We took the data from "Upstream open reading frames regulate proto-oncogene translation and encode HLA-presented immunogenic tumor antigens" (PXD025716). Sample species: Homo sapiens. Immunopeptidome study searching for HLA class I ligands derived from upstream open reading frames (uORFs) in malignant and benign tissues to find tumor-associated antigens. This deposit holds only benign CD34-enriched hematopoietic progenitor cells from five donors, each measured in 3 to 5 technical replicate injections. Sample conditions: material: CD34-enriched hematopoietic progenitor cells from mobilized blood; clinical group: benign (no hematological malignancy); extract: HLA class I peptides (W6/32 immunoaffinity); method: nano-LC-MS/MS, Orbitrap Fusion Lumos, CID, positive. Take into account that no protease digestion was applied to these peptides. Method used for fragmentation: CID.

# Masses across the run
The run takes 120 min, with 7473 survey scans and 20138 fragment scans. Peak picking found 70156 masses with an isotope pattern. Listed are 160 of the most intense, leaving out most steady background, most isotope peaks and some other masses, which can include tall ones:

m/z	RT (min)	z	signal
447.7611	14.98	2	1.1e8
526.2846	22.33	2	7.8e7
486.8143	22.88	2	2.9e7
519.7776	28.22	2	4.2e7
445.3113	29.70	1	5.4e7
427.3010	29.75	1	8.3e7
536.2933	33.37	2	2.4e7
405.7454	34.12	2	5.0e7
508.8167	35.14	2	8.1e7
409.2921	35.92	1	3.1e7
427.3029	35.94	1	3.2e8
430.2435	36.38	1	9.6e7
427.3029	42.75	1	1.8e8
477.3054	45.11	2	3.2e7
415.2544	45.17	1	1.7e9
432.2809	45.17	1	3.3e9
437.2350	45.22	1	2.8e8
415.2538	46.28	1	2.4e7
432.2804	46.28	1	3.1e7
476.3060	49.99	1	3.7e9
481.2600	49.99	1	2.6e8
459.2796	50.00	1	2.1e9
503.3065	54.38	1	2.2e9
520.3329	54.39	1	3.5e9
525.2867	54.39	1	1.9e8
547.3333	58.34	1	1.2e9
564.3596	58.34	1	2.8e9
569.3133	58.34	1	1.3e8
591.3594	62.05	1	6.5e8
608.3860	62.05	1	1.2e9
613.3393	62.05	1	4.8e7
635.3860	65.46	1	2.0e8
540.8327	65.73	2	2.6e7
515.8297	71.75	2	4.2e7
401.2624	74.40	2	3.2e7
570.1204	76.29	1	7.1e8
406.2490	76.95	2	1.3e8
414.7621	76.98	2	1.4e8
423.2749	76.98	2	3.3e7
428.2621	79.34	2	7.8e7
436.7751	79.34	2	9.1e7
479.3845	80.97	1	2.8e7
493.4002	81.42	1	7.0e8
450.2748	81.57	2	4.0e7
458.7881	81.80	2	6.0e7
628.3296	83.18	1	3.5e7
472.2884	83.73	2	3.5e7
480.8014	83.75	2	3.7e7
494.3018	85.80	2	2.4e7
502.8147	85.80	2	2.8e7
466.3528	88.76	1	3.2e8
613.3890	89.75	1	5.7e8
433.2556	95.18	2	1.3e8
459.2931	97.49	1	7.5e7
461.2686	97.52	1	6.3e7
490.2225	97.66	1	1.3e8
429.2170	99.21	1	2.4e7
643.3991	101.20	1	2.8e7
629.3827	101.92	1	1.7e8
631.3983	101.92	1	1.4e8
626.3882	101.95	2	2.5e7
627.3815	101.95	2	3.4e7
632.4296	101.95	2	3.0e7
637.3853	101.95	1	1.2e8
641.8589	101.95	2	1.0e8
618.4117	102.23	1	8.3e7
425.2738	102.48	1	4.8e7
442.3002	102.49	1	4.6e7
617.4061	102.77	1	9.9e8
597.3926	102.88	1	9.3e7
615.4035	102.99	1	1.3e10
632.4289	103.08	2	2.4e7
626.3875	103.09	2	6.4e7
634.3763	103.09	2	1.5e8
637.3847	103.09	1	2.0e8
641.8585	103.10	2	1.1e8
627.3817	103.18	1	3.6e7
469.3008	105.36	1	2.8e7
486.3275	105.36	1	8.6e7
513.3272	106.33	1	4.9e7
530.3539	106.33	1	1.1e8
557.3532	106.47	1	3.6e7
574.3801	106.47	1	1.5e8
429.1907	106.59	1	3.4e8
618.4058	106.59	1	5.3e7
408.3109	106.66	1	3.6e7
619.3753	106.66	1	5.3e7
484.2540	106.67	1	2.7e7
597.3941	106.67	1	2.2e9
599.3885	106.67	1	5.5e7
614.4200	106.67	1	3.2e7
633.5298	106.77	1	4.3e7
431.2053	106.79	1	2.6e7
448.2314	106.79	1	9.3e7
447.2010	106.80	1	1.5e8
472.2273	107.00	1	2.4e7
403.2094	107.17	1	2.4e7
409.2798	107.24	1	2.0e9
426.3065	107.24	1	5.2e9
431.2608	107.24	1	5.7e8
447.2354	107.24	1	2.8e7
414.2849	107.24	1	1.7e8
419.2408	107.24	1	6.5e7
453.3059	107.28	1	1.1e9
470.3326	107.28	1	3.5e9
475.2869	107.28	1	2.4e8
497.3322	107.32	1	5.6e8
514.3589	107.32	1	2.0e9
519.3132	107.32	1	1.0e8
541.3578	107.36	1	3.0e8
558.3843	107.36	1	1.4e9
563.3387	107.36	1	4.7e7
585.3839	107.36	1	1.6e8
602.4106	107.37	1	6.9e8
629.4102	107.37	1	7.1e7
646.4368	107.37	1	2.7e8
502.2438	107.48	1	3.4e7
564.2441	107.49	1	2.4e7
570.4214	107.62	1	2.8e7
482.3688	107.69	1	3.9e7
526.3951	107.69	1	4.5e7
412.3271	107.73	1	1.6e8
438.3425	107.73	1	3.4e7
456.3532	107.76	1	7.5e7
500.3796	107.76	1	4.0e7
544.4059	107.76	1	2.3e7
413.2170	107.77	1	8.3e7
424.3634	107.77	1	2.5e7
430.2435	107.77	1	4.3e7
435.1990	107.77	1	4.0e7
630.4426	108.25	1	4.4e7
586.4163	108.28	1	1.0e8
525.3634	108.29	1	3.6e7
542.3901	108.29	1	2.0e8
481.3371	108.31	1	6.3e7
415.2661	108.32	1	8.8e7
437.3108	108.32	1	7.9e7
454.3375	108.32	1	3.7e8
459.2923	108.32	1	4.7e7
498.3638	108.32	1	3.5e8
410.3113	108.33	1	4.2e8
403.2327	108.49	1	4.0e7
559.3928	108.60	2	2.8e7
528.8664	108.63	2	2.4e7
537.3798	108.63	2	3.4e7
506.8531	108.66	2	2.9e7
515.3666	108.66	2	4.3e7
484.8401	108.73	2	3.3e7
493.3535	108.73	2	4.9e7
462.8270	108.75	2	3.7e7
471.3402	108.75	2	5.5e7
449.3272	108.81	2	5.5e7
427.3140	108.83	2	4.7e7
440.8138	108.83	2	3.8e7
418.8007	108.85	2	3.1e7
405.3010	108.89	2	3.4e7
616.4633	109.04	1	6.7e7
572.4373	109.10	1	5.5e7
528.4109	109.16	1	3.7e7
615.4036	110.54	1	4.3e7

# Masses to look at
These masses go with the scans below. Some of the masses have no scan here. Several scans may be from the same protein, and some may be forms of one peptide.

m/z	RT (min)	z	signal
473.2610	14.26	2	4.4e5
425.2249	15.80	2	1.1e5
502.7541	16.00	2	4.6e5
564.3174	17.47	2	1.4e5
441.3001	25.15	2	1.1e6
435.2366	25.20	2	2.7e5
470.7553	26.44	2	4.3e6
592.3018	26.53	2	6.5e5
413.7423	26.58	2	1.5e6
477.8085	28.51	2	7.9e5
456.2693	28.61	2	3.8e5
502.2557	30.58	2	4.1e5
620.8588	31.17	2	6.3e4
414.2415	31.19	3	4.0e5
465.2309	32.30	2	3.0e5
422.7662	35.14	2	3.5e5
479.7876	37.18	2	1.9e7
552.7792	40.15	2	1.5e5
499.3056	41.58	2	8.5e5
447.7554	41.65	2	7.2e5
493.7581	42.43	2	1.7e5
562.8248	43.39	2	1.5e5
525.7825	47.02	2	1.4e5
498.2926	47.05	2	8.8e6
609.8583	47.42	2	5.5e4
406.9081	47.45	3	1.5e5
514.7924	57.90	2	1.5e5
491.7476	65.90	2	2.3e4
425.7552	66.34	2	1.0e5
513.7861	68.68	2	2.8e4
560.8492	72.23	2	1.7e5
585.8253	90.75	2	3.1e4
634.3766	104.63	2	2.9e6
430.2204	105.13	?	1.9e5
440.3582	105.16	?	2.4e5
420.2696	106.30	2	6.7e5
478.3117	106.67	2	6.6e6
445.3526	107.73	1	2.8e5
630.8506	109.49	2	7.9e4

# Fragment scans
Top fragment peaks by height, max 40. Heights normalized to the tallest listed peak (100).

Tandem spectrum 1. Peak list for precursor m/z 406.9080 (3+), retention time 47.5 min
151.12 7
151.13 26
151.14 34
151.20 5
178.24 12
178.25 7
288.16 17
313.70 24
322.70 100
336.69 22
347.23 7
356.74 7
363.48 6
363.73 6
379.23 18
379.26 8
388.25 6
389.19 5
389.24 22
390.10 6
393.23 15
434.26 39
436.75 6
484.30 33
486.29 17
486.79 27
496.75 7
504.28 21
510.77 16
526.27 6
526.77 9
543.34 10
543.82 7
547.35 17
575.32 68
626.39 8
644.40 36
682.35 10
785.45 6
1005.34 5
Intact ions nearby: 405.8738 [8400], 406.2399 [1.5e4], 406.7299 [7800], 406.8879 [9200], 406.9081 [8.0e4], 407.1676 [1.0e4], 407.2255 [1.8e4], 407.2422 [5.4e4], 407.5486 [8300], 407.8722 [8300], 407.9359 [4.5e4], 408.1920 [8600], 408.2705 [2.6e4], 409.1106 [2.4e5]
Fragment assignments:
  288.16 b5 2+
  313.70 y6-H2O 2+
  322.70 y6 2+
  336.69 b6 2+
  347.23 y3
  393.23 b7 2+
  434.26 y4
  436.75 b8 2+
  504.28 b4
  547.35 y5
  575.32 b5
  626.39 y6-H2O
  644.40 y6
  785.45 b7
Ranking:
1) KLFDAPLSISK 99%
Source protein: WAS protein family homolog 2 (WASH2P, Q6VEQ5) (or a close relative)

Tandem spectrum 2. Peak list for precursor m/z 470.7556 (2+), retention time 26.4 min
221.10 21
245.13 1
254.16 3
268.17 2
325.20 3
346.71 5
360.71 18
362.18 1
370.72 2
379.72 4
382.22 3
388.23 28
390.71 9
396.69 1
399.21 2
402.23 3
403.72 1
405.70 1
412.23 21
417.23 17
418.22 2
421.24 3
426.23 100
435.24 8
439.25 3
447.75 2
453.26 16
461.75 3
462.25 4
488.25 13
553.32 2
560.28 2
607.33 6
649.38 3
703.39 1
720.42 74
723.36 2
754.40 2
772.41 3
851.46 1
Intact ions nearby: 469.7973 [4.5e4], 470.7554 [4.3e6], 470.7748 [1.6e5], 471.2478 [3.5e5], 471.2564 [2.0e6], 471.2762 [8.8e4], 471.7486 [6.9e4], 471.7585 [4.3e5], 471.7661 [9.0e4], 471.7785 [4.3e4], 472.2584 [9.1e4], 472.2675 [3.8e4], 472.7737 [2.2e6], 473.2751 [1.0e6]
Fragment assignments:
  221.10 y2
  245.13 int(LM)
  254.16 int(PR)
  268.17 int(PGL)
  325.20 b3
  360.71 b7 2+
  382.22 int(PRQ)
  399.21 int(PGLM)
  417.23 b8-H2O 2+
  426.23 b8 2+
  435.24 y8 2+
  453.26 b4
  461.75 parent-H2O 2+
  462.25 parent-H2O 2+ 13C
  488.25 y5
  607.33 b6
  649.38 int(PRQPGL)
  703.39 b7-NH3
  720.42 b7
  772.41 y7
  851.46 b8
Ranking:
1) APRQPGLMA 99%
Source protein: Coiled-coil-helix-coiled-coil-helix domain-containing protein 2 (CHCHD2, Q9Y6H1) (or a close relative)

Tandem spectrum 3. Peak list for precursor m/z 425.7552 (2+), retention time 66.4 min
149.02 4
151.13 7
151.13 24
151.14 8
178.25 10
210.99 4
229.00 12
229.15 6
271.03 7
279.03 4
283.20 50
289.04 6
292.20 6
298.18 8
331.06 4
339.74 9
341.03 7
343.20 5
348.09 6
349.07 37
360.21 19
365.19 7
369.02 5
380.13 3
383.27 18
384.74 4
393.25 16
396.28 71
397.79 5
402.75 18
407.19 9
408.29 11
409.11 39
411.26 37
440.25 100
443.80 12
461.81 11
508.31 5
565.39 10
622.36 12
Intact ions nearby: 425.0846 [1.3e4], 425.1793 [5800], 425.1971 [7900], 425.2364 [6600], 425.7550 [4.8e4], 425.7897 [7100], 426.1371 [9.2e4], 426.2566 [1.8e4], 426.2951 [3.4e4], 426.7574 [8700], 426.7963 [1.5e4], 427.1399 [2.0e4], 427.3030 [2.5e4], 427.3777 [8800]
Fragment assignments:
  229.15 y2
  298.18 b3
  343.20 y4
  383.27 a4
  393.25 b4-H2O
  411.26 b4
  440.25 y5
  508.31 b5
  622.36 b7
Ranking:
1) LPSLPGGPL 85%
2) PSLPINPL 5%
Source protein: Protein FAM234A (FAM234A, Q9H0X4)

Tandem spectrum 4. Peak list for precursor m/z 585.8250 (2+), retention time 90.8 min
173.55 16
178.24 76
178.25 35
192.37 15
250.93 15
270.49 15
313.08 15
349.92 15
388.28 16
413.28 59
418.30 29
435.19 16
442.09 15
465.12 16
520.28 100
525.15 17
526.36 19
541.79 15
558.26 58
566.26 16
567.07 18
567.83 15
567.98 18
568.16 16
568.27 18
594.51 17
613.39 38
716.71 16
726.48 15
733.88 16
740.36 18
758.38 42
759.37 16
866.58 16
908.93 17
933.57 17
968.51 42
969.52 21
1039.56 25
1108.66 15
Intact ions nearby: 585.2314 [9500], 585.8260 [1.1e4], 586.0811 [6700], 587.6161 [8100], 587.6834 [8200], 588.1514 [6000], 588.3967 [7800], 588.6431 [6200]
Fragment assignments:
  413.28 y4
  526.36 y5
  558.26 b5
  613.39 y6
  726.48 y7
  740.36 b7-H2O
  758.38 b7
  968.51 b9
  1039.56 b10
Ranking:
1) SPMEISLPIAL 99%
Source protein: Leukotriene A-4 hydrolase (LTA4H, P09960)

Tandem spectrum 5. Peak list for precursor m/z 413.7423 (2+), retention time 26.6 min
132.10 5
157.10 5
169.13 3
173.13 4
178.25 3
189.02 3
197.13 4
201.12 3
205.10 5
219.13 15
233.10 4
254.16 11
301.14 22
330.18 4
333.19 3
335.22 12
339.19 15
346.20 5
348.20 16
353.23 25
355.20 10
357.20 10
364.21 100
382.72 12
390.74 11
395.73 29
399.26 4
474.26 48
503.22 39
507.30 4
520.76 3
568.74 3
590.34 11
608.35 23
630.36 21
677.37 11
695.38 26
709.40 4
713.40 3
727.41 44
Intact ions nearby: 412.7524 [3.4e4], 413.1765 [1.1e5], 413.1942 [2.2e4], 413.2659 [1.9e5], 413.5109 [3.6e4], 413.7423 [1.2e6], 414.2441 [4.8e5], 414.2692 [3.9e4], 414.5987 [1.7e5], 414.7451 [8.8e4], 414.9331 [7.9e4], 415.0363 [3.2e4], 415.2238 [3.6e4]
Fragment assignments:
  132.10 y1
  169.13 a2
  197.13 b2
  201.12 y2-H2O
  219.13 y2
  254.16 int(PR)
  335.22 b3-H2O
  339.19 b7-H2O 2+
  348.20 b7 2+
  353.23 b3
  355.20 y7-H2O 2+
  364.21 y7 2+
  474.26 y5
  507.30 b5
  590.34 b6-H2O
  608.35 b6
  630.36 y6
  677.37 b7-H2O
  695.38 b7
  709.40 y7-H2O
  727.41 y7
Ranking:
1) VPRPGTSL 99%
Source protein: Tetratricopeptide repeat protein 8 (TTC8, Q8TAM2)

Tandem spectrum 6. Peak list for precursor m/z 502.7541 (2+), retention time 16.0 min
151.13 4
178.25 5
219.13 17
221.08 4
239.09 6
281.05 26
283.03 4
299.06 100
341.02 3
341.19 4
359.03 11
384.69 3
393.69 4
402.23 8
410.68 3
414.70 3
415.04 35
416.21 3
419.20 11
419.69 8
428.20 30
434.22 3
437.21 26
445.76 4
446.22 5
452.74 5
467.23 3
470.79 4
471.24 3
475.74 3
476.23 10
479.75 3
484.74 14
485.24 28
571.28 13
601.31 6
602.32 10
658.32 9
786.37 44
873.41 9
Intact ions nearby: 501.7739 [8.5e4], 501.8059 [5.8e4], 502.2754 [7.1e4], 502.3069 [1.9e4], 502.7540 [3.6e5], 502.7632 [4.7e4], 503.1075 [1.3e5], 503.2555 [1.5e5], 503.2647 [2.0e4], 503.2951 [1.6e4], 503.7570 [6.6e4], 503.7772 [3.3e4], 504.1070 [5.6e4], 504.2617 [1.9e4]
Fragment assignments:
  219.13 y2
  341.19 b3
  384.69 b7-H2O 2+
  393.69 b7 2+
  416.21 y4-H2O
  428.20 b8-H2O 2+
  434.22 y4
  437.21 b8 2+
  571.28 b5
  658.32 b6
  786.37 b7
  873.41 b8
Ranking:
1) SPRTESQSL 95%
Source protein: Histone-lysine N-methyltransferase SETD5 (SETD5, Q9C0A6)

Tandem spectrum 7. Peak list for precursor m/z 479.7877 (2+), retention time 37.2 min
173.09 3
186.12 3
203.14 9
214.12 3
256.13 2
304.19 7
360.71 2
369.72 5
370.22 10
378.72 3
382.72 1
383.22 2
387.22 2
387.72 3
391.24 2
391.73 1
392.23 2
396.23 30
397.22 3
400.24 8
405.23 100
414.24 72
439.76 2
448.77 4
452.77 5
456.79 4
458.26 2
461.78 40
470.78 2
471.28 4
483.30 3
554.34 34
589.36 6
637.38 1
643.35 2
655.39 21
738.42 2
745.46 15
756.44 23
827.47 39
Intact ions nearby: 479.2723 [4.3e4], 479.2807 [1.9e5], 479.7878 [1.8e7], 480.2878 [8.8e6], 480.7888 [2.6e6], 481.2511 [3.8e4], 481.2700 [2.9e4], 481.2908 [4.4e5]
Fragment assignments:
  173.09 int(AT)
  186.12 a2
  203.14 y2
  214.12 b2
  304.19 y3
  369.72 b7-H2O 2+
  370.22 b3
  378.72 b7 2+
  387.22 y4-H2O
  405.23 y4
  414.24 b8 2+
  458.26 y5-H2O
  470.78 parent-H2O 2+
  483.30 b4
  554.34 b5
  589.36 y6
  637.38 b6-H2O
  655.39 b6
  738.42 b7-H2O
  745.46 y7
  756.44 b7
  827.47 b8
Ranking:
1) NVRIATTAL 99%
Source protein: Lysosomal-associated transmembrane protein 5 (LAPTM5, Q13571)

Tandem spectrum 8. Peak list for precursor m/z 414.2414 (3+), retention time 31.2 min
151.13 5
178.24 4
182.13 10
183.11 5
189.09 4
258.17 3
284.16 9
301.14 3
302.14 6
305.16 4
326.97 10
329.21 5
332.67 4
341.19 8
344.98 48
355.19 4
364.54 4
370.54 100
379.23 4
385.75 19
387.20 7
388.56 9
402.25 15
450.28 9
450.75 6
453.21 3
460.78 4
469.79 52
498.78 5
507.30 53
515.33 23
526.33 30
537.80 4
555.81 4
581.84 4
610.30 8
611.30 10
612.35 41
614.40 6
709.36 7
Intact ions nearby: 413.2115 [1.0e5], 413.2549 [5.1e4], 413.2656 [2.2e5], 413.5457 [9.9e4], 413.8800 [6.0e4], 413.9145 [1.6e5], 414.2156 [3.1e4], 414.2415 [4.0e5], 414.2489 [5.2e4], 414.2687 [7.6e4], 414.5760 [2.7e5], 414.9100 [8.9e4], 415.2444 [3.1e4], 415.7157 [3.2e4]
Fragment assignments:
  258.17 y4 2+
  305.16 b5-H2O 2+
  355.19 b6-NH3 2+
  385.75 y6 2+
  402.25 y3
  450.28 y7 2+
  453.21 b4-H2O
  498.78 y8-NH3 2+
  507.30 y8 2+
  515.33 y4
  610.30 b5-NH3
  614.40 y5
  709.36 b6-NH3
Ranking:
1) QVNERVLNRL 99%
Source protein: TCF3 fusion partner (TFPT, P0C1Z6)

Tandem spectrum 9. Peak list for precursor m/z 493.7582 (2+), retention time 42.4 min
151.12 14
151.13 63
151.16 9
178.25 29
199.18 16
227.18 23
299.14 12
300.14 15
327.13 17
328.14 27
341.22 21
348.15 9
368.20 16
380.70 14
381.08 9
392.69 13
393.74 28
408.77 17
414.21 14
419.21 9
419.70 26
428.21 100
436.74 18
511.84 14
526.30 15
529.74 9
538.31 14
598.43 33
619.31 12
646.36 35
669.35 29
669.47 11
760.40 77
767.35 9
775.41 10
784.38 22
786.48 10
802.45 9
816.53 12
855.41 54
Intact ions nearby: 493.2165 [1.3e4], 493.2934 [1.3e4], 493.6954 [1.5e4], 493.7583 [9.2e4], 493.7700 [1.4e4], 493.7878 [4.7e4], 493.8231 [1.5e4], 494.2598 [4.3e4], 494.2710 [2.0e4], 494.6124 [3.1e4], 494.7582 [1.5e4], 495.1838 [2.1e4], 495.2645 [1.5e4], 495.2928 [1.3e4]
Fragment assignments:
  368.20 b3
  392.69 b7 2+
  419.21 b8-H2O 2+
  419.70 b8-NH3 2+
  428.21 b8 2+
  436.74 y8 2+
  538.31 b5
  619.31 y6
  669.35 b6
  767.35 b7-NH3
  775.41 y7
  784.38 b7
  855.41 b8
Ranking:
1) NPRIGMDAL 99%
Source protein: Pre-mRNA-splicing factor ATP-dependent RNA helicase PRP16 (DHX38, Q92620)

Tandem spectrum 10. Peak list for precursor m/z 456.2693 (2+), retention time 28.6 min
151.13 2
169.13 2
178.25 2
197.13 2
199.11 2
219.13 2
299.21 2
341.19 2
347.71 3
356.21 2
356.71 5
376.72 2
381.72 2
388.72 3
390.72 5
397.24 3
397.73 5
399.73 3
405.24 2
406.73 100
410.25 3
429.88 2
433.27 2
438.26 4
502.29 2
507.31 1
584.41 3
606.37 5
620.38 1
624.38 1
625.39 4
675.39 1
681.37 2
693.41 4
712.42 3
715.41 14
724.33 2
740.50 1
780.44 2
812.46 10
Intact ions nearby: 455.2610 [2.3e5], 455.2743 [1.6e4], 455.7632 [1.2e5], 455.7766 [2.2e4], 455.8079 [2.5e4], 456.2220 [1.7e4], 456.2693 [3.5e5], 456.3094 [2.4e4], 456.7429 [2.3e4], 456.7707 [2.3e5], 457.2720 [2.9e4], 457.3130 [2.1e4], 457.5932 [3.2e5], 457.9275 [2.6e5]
Fragment assignments:
  169.13 a2
  197.13 b2
  219.13 y2
  381.72 b8-H2O 2+
  390.72 b8 2+
  397.73 y8-H2O 2+
  405.24 y4
  406.73 y8 2+
  410.25 b4
  502.29 y5
  507.31 b5
  606.37 b6
  675.39 b7-H2O
  693.41 b7
  715.41 y7
  780.44 b8
  812.46 y8
Ranking:
1) VPGRPVSSL 99%
Source protein: Protein SPT2 homolog (SPTY2D1, Q68D10)

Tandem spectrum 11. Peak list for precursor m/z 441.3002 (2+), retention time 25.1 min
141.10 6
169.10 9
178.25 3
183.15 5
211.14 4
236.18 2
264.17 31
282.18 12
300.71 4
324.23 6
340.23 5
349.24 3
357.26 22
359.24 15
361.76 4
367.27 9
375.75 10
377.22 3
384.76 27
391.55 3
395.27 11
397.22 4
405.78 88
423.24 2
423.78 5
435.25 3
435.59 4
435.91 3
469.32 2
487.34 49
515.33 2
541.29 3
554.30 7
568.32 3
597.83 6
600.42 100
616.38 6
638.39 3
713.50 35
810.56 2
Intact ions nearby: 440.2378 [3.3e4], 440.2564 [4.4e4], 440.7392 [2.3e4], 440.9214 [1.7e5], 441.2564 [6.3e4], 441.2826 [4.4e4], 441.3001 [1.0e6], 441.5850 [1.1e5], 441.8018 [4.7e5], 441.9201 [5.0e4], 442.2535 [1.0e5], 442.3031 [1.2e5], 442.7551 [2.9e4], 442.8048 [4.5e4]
Fragment assignments:
  141.10 a2
  169.10 b2
  183.15 int(PI-CO)
  211.14 int(PI)
  264.17 b3-H2O
  282.18 b3
  300.71 y5 2+
  324.23 int(PIL)
  340.23 b6 2+
  357.26 y6 2+
  359.24 y3
  367.27 a4
  375.75 b7 2+
  395.27 b4
  405.78 y7 2+
  469.32 y4-H2O
  487.34 y4
  600.42 y5
  713.50 y6
  810.56 y7
Ranking:
1) APILKRAL 99%
Source protein: Striatin-interacting protein 1 (STRIP1, Q5VSL9) (or a close relative)

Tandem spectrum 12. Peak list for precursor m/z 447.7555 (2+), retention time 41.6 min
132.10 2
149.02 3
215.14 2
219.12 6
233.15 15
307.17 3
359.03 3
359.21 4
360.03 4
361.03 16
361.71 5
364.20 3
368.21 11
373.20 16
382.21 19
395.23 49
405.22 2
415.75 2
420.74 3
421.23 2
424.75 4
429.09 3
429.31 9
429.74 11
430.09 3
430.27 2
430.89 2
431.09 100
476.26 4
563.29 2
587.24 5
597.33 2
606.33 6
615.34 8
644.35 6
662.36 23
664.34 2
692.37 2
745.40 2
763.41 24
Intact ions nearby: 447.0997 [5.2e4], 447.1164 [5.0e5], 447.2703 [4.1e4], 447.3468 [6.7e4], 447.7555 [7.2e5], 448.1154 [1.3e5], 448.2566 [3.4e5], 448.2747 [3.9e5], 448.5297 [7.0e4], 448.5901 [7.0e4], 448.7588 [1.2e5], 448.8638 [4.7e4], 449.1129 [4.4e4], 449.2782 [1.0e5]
Fragment assignments:
  132.10 y1
  215.14 y2-H2O
  233.15 y2
  361.71 y7-H2O 2+
  373.20 b8-H2O 2+
  382.21 b8 2+
  405.22 b4
  476.26 b5
  563.29 b6
  644.35 b7-H2O
  662.36 b7
  745.40 b8-H2O
  763.41 b8
Ranking:
1) GPHIASVTL 99%
Source protein: Vacuole membrane protein 1 (VMP1, Q96GC9)

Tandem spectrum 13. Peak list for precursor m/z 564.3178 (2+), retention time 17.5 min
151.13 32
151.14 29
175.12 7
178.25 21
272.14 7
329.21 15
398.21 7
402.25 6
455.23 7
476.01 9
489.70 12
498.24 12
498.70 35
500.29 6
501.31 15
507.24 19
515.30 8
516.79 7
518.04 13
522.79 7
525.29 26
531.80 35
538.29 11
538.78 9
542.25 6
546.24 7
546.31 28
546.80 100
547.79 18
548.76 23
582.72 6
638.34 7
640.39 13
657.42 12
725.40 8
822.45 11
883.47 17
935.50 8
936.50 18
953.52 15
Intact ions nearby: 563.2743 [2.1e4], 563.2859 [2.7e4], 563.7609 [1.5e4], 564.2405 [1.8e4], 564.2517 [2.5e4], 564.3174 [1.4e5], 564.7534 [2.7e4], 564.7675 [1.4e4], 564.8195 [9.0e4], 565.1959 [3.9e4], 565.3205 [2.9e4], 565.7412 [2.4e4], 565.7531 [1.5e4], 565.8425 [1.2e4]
Against scan 8, this peptide measures about 113.08 Da lighter. Moved by the same mass, divided by the ion's charge: that scan's y4 to 402.25 (y3 here), y5 to 501.31 (y4 here), y6 2+ to 329.21 (y5 2+ here).
Fragment assignments:
  175.12 y1
  272.14 y2-NH3
  329.21 y5 2+
  402.25 y3
  500.29 y8 2+
  501.31 y4
  640.39 y5-NH3
  657.42 y5
  822.45 b7-NH3
  883.47 y7-NH3
  935.50 b8-H2O
  953.52 b8
Ranking:
1) QVNERVLNR 99%
Source protein: TCF3 fusion partner (TFPT, P0C1Z6)

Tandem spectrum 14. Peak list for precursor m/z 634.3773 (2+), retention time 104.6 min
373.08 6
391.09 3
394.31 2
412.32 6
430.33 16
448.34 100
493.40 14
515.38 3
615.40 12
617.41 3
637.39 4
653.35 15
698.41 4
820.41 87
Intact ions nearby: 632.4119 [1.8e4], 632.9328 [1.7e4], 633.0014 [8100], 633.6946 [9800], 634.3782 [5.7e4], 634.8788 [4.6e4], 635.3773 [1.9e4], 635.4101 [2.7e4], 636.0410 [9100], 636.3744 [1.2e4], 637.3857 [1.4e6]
Fragment assignments: none
Ranking: unidentified

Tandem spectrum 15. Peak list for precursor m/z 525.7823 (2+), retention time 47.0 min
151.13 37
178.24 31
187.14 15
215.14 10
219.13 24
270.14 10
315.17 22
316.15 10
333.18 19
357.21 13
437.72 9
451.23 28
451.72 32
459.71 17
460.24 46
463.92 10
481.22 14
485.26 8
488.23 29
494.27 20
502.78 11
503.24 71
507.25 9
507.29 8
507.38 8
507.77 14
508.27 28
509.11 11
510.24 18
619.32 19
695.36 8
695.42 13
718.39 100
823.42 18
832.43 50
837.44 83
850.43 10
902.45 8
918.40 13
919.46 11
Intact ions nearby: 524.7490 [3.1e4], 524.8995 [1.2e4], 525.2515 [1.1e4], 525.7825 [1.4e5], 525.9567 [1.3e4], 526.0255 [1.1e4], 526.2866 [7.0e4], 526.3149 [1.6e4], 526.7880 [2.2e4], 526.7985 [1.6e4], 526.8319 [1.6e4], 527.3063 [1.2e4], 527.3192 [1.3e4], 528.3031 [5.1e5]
Fragment assignments:
  219.13 y2
  315.17 y3-H2O
  316.15 y3-NH3
  333.18 y3
  451.23 b8-H2O 2+
  451.72 b8-NH3 2+
  460.24 b8 2+
  619.32 b5
  718.39 b6
  832.43 b7
  919.46 b8
Ranking:
1) AIRDYVNSL 99%
Source protein: Lamina-associated polypeptide 2, isoform alpha (TMPO, P42166)

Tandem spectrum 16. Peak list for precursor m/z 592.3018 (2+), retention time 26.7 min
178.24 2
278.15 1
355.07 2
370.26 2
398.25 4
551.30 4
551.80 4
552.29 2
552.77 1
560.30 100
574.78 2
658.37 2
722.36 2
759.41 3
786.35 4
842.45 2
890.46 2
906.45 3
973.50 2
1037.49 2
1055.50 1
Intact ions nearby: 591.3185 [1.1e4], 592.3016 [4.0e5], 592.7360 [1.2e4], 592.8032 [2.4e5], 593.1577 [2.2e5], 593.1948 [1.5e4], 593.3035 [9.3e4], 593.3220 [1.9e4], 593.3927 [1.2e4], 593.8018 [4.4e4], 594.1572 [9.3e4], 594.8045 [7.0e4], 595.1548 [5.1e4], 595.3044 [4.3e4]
Fragment assignments:
  278.15 y2
  370.26 a3
  398.25 b3
  560.30 parent-CH4SO 2+
  658.37 b5
  722.36 y6-CH4SO
  759.41 b6
  786.35 y6
  842.45 b7-CH4SO
  906.45 b7
  973.50 b8-CH4SO
  1037.49 b8
Ranking:
1) RQIPYTM[+15.9949]MK 85%
Source protein: Solute carrier family 25 member 3 (SLC25A3, Q00325)

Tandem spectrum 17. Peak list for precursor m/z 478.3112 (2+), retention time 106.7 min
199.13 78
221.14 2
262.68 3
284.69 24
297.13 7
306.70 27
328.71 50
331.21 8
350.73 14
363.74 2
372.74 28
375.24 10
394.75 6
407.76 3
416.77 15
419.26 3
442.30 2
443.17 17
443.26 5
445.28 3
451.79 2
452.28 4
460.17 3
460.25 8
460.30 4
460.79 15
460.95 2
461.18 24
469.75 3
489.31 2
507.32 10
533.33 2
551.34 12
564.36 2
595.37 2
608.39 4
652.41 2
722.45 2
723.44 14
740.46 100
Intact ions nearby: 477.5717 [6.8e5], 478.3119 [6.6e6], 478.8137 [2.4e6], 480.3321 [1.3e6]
Fragment assignments: none
Ranking: no confident match

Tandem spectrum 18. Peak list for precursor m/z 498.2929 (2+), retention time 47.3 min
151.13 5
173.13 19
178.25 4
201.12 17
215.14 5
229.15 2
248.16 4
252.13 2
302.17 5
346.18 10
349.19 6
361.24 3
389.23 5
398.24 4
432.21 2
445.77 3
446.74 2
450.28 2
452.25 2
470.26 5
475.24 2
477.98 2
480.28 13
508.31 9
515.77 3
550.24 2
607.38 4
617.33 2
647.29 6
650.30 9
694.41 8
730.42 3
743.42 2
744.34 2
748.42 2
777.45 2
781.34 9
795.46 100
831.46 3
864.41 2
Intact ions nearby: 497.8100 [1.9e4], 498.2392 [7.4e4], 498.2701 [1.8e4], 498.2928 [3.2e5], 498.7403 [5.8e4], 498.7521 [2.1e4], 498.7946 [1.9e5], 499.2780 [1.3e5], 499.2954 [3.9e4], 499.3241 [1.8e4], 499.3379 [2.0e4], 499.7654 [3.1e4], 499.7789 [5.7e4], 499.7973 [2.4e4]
Fragment assignments:
  173.13 a2
  201.12 b2
  215.14 int(IT)
  248.16 y2
  302.17 b3
  361.24 y3
  389.23 y7-H2O 2+
  398.24 y7 2+
  445.77 y8-H2O 2+
  470.26 b5-H2O
  508.31 y4
  607.38 y5
  617.33 b6-H2O
  694.41 y6
  730.42 b7-H2O
  748.42 b7
  777.45 y7-H2O
  795.46 y7
  831.46 b8-H2O
Ranking:
1) SITSVFITK 99%
Source protein: Transformation/transcription domain-associated protein (TRRAP, Q9Y4A5)

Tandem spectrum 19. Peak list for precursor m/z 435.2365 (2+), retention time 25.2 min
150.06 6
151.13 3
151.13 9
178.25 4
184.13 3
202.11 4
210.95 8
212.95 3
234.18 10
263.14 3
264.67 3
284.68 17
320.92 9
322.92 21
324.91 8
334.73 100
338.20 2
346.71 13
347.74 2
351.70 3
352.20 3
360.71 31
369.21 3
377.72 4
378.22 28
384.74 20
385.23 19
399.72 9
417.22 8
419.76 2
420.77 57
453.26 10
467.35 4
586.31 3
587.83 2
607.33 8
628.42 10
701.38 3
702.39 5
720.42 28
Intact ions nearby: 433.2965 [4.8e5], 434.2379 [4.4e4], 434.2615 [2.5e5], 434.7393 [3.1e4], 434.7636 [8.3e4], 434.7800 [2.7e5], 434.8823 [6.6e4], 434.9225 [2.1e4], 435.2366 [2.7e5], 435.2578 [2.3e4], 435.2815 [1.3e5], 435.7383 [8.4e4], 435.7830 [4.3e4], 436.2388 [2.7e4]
Relative to scan 2, the neutral mass is about 71.04 Da lighter. The peaks in common include that scan's b4, b6, b7 and b7 2+. Moved by the same mass, divided by the ion's charge: that scan's y2 to 150.06 (y1 here), y5 to 417.22 (y4 here), y7 to 701.38 (y6 here), y8 2+ to 399.72 (y7 2+ here).
Fragment assignments:
  150.06 y1
  263.14 y2
  351.70 b7-H2O 2+
  352.20 b7-NH3 2+
  360.71 b7 2+
  399.72 y7 2+
  417.22 y4
  453.26 b4
  607.33 b6
  701.38 y6
  720.42 b7
Ranking:
1) APRQPGLM 99%
Source protein: Coiled-coil-helix-coiled-coil-helix domain-containing protein 2 (CHCHD2, Q9Y6H1) (or a close relative)

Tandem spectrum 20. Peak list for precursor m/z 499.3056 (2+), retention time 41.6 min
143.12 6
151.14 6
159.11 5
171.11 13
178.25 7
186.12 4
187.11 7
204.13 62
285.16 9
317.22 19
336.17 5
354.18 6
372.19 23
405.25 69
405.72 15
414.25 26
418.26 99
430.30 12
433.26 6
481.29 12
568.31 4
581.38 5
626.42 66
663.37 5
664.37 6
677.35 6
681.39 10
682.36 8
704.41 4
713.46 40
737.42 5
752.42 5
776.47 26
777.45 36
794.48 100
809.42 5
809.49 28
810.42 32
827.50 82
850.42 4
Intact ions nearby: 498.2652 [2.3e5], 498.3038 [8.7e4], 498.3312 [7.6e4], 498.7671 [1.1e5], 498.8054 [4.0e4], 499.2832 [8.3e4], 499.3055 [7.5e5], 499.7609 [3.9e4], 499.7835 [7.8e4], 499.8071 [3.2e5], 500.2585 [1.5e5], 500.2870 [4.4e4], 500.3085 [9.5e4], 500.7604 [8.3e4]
Fragment assignments:
  143.12 a2
  171.11 b2
  186.12 y2-H2O
  187.11 y2-NH3
  204.13 y2
  285.16 b3
  317.22 y3
  354.18 b4-H2O
  372.19 b4
  405.25 y8-H2O 2+
  414.25 y8 2+
  430.30 y4
  568.31 b6
  626.42 y6
  664.37 b7-NH3
  681.39 b7
  713.46 y7
  776.47 b8-H2O
  777.45 b8-NH3
  794.48 b8
  809.49 y8-H2O
  827.50 y8
Ranking:
1) GLNSPVLIGK 99%
Source protein: Beta-alanine-activating enzyme (AASDH, Q4L235)

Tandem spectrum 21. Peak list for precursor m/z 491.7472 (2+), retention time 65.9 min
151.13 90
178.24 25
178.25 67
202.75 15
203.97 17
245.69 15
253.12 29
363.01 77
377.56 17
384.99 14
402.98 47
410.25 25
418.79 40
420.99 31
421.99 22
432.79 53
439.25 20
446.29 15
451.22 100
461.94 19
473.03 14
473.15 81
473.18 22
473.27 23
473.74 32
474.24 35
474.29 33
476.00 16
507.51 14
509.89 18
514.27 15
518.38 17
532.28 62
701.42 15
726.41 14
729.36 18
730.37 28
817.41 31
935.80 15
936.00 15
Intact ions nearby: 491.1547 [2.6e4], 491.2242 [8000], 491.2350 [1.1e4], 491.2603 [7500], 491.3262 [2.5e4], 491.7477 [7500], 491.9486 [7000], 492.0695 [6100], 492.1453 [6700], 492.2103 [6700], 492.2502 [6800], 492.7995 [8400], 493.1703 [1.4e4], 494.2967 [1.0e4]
Fragment assignments:
  253.12 y2
  451.22 y4
  514.27 b5-H2O
  532.28 b5
  730.37 b7
  817.41 b8
Ranking:
1) APYSLPTSF 90%
Source protein: Arf-GAP domain and FG repeat-containing protein 1 (AGFG1, P52594)

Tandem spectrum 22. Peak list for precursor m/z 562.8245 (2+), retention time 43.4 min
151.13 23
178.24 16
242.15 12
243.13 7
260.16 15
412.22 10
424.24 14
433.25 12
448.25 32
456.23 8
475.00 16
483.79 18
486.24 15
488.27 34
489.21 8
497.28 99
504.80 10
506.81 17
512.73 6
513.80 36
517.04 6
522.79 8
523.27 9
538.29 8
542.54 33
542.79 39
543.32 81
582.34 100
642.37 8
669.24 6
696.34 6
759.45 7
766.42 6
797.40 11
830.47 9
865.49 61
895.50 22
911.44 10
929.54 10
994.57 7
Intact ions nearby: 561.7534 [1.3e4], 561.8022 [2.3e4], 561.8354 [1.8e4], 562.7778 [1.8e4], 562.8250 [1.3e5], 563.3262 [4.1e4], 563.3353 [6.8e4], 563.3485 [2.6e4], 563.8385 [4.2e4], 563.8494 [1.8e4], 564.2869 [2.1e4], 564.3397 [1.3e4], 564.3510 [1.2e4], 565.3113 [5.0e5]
Fragment assignments:
  242.15 y2-H2O
  243.13 y2-NH3
  260.16 y2
  412.22 int(PSVQ)
  424.24 b9-H2O 2+
  433.25 b9 2+
  488.27 b10-H2O 2+
  497.28 b10 2+
  543.32 y5
  582.34 b6
  766.42 b8
  865.49 b9
Ranking:
1) APRASVPSVQI 95%
Source protein: Transcriptional repressor p66-alpha (GATAD2A, Q86YP4)

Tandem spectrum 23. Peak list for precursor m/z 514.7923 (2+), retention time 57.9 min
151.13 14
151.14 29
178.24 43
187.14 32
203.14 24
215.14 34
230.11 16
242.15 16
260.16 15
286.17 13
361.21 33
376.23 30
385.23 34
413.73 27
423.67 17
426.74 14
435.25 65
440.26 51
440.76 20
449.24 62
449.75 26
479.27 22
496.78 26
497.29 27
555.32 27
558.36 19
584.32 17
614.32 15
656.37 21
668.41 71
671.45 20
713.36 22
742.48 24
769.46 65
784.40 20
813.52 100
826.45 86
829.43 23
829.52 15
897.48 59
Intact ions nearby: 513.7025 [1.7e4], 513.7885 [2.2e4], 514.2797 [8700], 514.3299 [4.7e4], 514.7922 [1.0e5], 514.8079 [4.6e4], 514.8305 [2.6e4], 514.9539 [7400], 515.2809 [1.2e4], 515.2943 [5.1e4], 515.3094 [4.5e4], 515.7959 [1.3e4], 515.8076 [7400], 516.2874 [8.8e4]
Fragment assignments:
  203.14 y2
  413.73 b7 2+
  449.24 b8 2+
  479.27 y8 2+
  584.32 b5
  713.36 b6
  826.45 b7
  897.48 b8
Ranking:
1) APKWTELAL 98%
Source protein: Tyrosine-protein kinase JAK3 (JAK3, P52333)

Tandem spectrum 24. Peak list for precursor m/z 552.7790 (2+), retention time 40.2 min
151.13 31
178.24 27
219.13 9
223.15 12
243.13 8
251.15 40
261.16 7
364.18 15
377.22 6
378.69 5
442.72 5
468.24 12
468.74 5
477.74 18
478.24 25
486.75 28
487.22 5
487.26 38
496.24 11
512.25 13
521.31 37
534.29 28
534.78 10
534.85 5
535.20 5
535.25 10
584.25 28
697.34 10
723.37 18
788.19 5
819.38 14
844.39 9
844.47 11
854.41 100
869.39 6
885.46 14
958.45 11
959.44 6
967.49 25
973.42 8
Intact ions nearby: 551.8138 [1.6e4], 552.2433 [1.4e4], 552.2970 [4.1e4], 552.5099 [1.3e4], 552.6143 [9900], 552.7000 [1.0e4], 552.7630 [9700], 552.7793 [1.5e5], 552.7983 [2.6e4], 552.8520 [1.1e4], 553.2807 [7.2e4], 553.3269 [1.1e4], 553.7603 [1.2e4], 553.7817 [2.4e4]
Fragment assignments:
  223.15 a2
  251.15 b2
  261.16 y2
  364.18 b3-H2O
  521.31 y4
  584.25 b5
  697.34 b6
  723.37 y6
  854.41 y7
  958.45 b8
  967.49 y8
Ranking:
1) HLMSDLFNK 99%
Source protein: WAS protein family homolog 2 (WASH2P, Q6VEQ5) (or a close relative)

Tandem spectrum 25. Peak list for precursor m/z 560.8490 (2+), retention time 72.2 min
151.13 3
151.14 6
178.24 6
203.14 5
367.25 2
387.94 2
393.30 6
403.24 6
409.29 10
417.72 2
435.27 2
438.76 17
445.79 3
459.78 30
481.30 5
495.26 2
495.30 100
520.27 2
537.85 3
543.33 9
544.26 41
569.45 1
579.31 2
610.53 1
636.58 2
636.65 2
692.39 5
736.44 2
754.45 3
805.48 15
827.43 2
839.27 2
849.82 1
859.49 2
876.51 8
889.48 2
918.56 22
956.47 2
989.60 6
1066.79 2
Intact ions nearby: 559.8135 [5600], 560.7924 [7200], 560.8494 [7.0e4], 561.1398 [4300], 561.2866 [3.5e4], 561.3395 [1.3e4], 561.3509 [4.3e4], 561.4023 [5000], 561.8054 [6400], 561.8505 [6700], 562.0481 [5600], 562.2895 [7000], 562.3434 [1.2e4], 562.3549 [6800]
Fragment assignments:
  203.14 y2
  367.25 b3
  403.24 b7 2+
  459.78 b8 2+
  495.30 b9 2+
  579.31 int(PRPPM)
  692.39 b6
  754.45 y7
  805.48 b7
  918.56 b8
  989.60 b9
Ranking:
1) LPRPPMLLAL 99%
Source protein: Beta-hexosaminidase subunit beta (HEXB, P07686)

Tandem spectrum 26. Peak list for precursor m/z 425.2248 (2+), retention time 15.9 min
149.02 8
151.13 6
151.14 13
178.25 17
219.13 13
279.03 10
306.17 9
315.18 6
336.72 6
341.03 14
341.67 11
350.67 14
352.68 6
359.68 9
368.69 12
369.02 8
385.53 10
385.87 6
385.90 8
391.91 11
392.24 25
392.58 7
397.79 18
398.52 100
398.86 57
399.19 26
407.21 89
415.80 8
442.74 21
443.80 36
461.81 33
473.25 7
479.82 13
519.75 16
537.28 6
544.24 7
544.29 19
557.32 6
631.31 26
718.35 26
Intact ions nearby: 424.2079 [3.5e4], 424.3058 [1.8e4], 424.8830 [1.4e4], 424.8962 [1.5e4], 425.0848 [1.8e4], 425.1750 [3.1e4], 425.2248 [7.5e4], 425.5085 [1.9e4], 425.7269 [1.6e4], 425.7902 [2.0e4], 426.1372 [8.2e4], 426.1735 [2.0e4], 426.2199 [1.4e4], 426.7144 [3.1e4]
Fragment assignments:
  219.13 y2
  306.17 y3
  315.18 b3
  350.67 b8-H2O 2+
  359.68 b8 2+
  473.25 b5
  544.29 b6
  631.31 b7
  718.35 b8
Ranking:
1) SARSAASSL 98%
Source protein: Nuclear protein MDM1 (MDM1, Q8TC05)

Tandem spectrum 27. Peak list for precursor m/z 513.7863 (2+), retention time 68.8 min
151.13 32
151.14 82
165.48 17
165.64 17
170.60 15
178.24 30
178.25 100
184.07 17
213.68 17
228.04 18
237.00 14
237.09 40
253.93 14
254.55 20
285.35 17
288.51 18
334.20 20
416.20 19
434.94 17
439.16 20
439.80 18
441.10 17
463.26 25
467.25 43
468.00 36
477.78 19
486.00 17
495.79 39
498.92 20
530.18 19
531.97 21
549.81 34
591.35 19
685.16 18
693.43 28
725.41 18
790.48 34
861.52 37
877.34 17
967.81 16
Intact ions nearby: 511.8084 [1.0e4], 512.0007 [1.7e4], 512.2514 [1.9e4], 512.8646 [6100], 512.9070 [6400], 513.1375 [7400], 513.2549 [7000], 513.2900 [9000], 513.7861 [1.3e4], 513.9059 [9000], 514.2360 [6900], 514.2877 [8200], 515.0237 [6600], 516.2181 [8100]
Fragment assignments:
  237.09 y2
  463.26 y4
  591.35 y5
  790.48 b7
  861.52 b8
Ranking:
1) [-17.0265]-QPNLKLLAM[+15.9949] 75%
2) FVAVFLLAM[+15.9949] 15%
Source protein: Crooked neck-like protein 1 (CRNKL1, Q9BZJ0), if the peptide is right

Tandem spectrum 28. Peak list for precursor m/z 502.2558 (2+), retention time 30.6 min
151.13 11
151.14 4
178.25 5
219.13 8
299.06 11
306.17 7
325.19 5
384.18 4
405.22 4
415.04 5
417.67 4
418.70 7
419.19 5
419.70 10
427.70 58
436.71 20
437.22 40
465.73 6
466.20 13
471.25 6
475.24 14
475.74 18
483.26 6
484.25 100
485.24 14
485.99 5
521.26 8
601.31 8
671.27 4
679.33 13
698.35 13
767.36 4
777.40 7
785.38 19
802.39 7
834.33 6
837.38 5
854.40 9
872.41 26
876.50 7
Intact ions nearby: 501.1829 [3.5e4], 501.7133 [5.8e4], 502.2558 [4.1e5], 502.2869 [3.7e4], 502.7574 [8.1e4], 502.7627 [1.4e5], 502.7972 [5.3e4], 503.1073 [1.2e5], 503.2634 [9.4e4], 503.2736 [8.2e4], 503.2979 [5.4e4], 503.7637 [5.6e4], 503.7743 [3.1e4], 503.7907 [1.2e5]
Fragment assignments:
  219.13 y2
  306.17 y3
  325.19 b3
  483.26 b5
  521.26 y5
  679.33 y7
  698.35 b7
  785.38 b8
  854.40 b9-H2O
  872.41 b9
Ranking:
1) QPVSASQSSL 99%
Source protein: Zinc finger and BTB domain-containing protein 44 (ZBTB44, Q8NCP5)

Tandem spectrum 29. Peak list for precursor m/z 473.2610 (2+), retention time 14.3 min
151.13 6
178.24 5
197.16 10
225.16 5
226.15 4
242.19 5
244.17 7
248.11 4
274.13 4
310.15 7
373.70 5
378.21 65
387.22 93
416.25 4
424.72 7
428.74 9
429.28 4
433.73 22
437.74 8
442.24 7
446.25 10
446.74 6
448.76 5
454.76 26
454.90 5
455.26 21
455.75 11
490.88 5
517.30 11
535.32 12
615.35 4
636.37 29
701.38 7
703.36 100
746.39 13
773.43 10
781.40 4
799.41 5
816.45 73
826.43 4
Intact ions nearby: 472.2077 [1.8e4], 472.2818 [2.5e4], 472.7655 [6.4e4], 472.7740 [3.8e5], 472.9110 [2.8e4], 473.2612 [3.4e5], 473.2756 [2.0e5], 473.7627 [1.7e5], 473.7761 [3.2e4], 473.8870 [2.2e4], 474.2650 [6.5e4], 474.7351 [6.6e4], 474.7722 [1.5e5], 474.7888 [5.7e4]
Fragment assignments:
  310.15 b3
  378.21 y7-H2O 2+
  387.22 y7 2+
  428.74 y8-H2O 2+
  437.74 y8 2+
  535.32 y5
  636.37 y6
  773.43 y7
  781.40 b8-H2O
  799.41 b8
Ranking:
1) ATHTAFVAK 99%
Source protein: Lamina-associated polypeptide 2, isoform alpha (TMPO, P42166)
Likely interfering peptide: KIGEVSSPK (2+), giving b2 242.19, y2 244.17, y5 517.30, b7 701.38, y7 703.36, y8 816.45

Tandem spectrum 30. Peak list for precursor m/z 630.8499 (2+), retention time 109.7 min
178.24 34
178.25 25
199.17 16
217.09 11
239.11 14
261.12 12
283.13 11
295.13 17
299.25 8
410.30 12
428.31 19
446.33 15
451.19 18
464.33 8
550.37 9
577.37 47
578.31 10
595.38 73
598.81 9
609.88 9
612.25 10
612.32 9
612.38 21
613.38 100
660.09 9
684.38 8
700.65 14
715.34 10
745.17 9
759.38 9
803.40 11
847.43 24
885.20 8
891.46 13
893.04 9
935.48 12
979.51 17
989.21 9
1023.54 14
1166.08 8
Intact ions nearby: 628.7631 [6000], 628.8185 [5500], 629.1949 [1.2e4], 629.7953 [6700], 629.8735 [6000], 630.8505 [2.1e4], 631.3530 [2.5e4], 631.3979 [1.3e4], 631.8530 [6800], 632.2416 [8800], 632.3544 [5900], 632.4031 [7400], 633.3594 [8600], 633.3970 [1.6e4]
Fragment assignments: none
Ranking: not identified

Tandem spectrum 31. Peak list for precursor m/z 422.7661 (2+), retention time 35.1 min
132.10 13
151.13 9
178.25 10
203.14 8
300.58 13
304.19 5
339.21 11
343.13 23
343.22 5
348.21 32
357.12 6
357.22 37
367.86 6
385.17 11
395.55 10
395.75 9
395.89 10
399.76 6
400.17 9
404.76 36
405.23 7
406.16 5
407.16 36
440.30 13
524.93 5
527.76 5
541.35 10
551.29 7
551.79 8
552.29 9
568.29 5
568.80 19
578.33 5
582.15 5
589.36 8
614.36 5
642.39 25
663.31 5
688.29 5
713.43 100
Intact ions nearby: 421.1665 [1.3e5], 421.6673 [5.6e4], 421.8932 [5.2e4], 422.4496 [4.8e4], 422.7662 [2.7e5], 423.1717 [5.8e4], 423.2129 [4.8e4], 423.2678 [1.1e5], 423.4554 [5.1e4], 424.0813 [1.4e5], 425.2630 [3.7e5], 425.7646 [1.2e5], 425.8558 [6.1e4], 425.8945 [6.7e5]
Relative to scan 7, the neutral mass is about 114.04 Da lighter. The peaks in common include that scan's y2, y3, y4 and y6. Shifted by that mass, divided by the ion's charge: scan 7's b5 to 440.30 (b4 here), b6 to 541.35 (b5 here), b7 to 642.39 (b6 here), b8 to 713.43 (b7 here), b8 2+ to 357.22 (b7 2+ here).
Fragment assignments:
  132.10 y1
  203.14 y2
  304.19 y3
  348.21 b7-H2O 2+
  357.22 b7 2+
  405.23 y4
  440.30 b4
  541.35 b5
  589.36 y6
  642.39 b6
  713.43 b7
Ranking:
1) VRIATTAL 99%
Source protein: Lysosomal-associated transmembrane protein 5 (LAPTM5, Q13571)

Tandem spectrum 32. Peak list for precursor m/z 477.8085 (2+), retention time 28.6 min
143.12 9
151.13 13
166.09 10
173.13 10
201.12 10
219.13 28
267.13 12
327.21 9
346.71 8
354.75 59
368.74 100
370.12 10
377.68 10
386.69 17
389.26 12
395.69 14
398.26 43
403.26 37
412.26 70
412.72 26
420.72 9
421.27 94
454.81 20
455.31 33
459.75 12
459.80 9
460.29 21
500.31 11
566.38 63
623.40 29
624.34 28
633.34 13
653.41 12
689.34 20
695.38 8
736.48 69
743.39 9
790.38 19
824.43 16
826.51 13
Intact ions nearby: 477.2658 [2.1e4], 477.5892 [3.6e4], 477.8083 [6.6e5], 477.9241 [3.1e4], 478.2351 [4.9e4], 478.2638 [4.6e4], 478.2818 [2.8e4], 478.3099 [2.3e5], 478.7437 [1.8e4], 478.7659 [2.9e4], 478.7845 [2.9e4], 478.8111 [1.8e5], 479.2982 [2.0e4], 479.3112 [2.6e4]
Fragment assignments:
  143.12 a2
  201.12 y2-H2O
  219.13 y2
  327.21 b3
  368.74 b7 2+
  403.26 y4
  412.26 b8 2+
  455.31 b4
  500.31 y5
  623.40 b6
  736.48 b7
Ranking:
1) AVRKPAISL 95%
Source protein: Striatin-interacting protein 1 (STRIP1, Q5VSL9)

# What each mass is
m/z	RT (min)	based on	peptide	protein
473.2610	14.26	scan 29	ATHTAFVAK	TMPO
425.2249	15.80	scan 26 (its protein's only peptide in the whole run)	SARSAASSL	MDM1 (rests on one peptide)
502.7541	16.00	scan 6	SPRTESQSL	SETD5
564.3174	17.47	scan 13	QVNERVLNR	TFPT
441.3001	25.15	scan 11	APILKRAL	STRIP1 (or a close relative)
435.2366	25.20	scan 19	APRQPGLM	CHCHD2 (or a close relative)
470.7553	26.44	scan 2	APRQPGLMA	CHCHD2 (or a close relative)
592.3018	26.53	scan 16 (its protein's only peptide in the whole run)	RQIPYTM[+15.9949]MK	SLC25A3 (rests on one peptide)
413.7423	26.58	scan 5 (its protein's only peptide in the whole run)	VPRPGTSL	TTC8 (rests on one peptide)
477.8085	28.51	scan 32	AVRKPAISL	STRIP1
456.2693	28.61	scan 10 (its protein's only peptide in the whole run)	VPGRPVSSL	SPTY2D1 (rests on one peptide)
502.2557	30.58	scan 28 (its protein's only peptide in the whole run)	QPVSASQSSL	ZBTB44 (rests on one peptide)
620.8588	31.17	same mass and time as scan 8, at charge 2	QVNERVLNRL	TFPT
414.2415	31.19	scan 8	QVNERVLNRL	TFPT
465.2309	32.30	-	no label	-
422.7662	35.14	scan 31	VRIATTAL	LAPTM5
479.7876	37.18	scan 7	NVRIATTAL	LAPTM5
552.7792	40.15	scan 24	HLMSDLFNK	WASH2P (or a close relative)
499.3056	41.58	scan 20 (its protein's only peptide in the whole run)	GLNSPVLIGK	AASDH (rests on one peptide)
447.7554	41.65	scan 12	GPHIASVTL	VMP1
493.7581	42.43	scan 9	NPRIGMDAL	DHX38
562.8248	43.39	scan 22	APRASVPSVQI	GATAD2A
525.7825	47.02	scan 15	AIRDYVNSL	TMPO
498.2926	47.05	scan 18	SITSVFITK	TRRAP
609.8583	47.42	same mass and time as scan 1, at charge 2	KLFDAPLSISK	WASH2P (or a close relative)
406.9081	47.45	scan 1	KLFDAPLSISK	WASH2P (or a close relative)
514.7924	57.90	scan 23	APKWTELAL	JAK3
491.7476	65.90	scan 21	APYSLPTSF	AGFG1
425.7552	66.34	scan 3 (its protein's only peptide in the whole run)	LPSLPGGPL	FAM234A (rests on one peptide)
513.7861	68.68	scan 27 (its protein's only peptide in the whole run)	[-17.0265]-QPNLKLLAM[+15.9949] (uncertain)	CRNKL1, if the peptide is right (rests on one peptide)
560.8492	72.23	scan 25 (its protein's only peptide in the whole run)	LPRPPMLLAL	HEXB (rests on one peptide)
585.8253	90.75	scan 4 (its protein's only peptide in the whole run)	SPMEISLPIAL	LTA4H (rests on one peptide)
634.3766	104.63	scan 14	no label	-
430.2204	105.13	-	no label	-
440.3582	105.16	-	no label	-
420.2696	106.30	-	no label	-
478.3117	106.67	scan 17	likely a PEG-type polymer or detergent, one of a series 44.026 Da apart in neutral mass	-
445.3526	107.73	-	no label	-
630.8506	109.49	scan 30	no label	-

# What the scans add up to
- Scans 1 and 24: 2 peptides of WAS protein family homolog 2 (WASH2P, Q6VEQ5). These scans cover residues 210-220 and 407-415 of its 465 residues. Each could also come from a close relative.
- Scans 2 and 19: 2 peptides of Coiled-coil-helix-coiled-coil-helix domain-containing protein 2 (CHCHD2, Q9Y6H1). These scans cover residues 49-57 of its 151 residues. Each could also come from a close relative.
- Scans 7 and 31: 2 peptides of Lysosomal-associated transmembrane protein 5 (LAPTM5, Q13571). These scans cover residues 16-24 of its 262 residues.
- Scans 8 and 13: 2 peptides of TCF3 fusion partner (TFPT, P0C1Z6). These scans cover residues 94-103 of its 253 residues.
- Scans 11 and 32: 2 peptides of Striatin-interacting protein 1 (STRIP1, Q5VSL9). These scans cover residues 202-210 and 695-702 of its 837 residues. 1 of the peptides could also come from a close relative.
- Scans 15 and 29: 2 peptides of Lamina-associated polypeptide 2, isoform alpha (TMPO, P42166). These scans cover residues 376-384 and 583-591 of its 694 residues.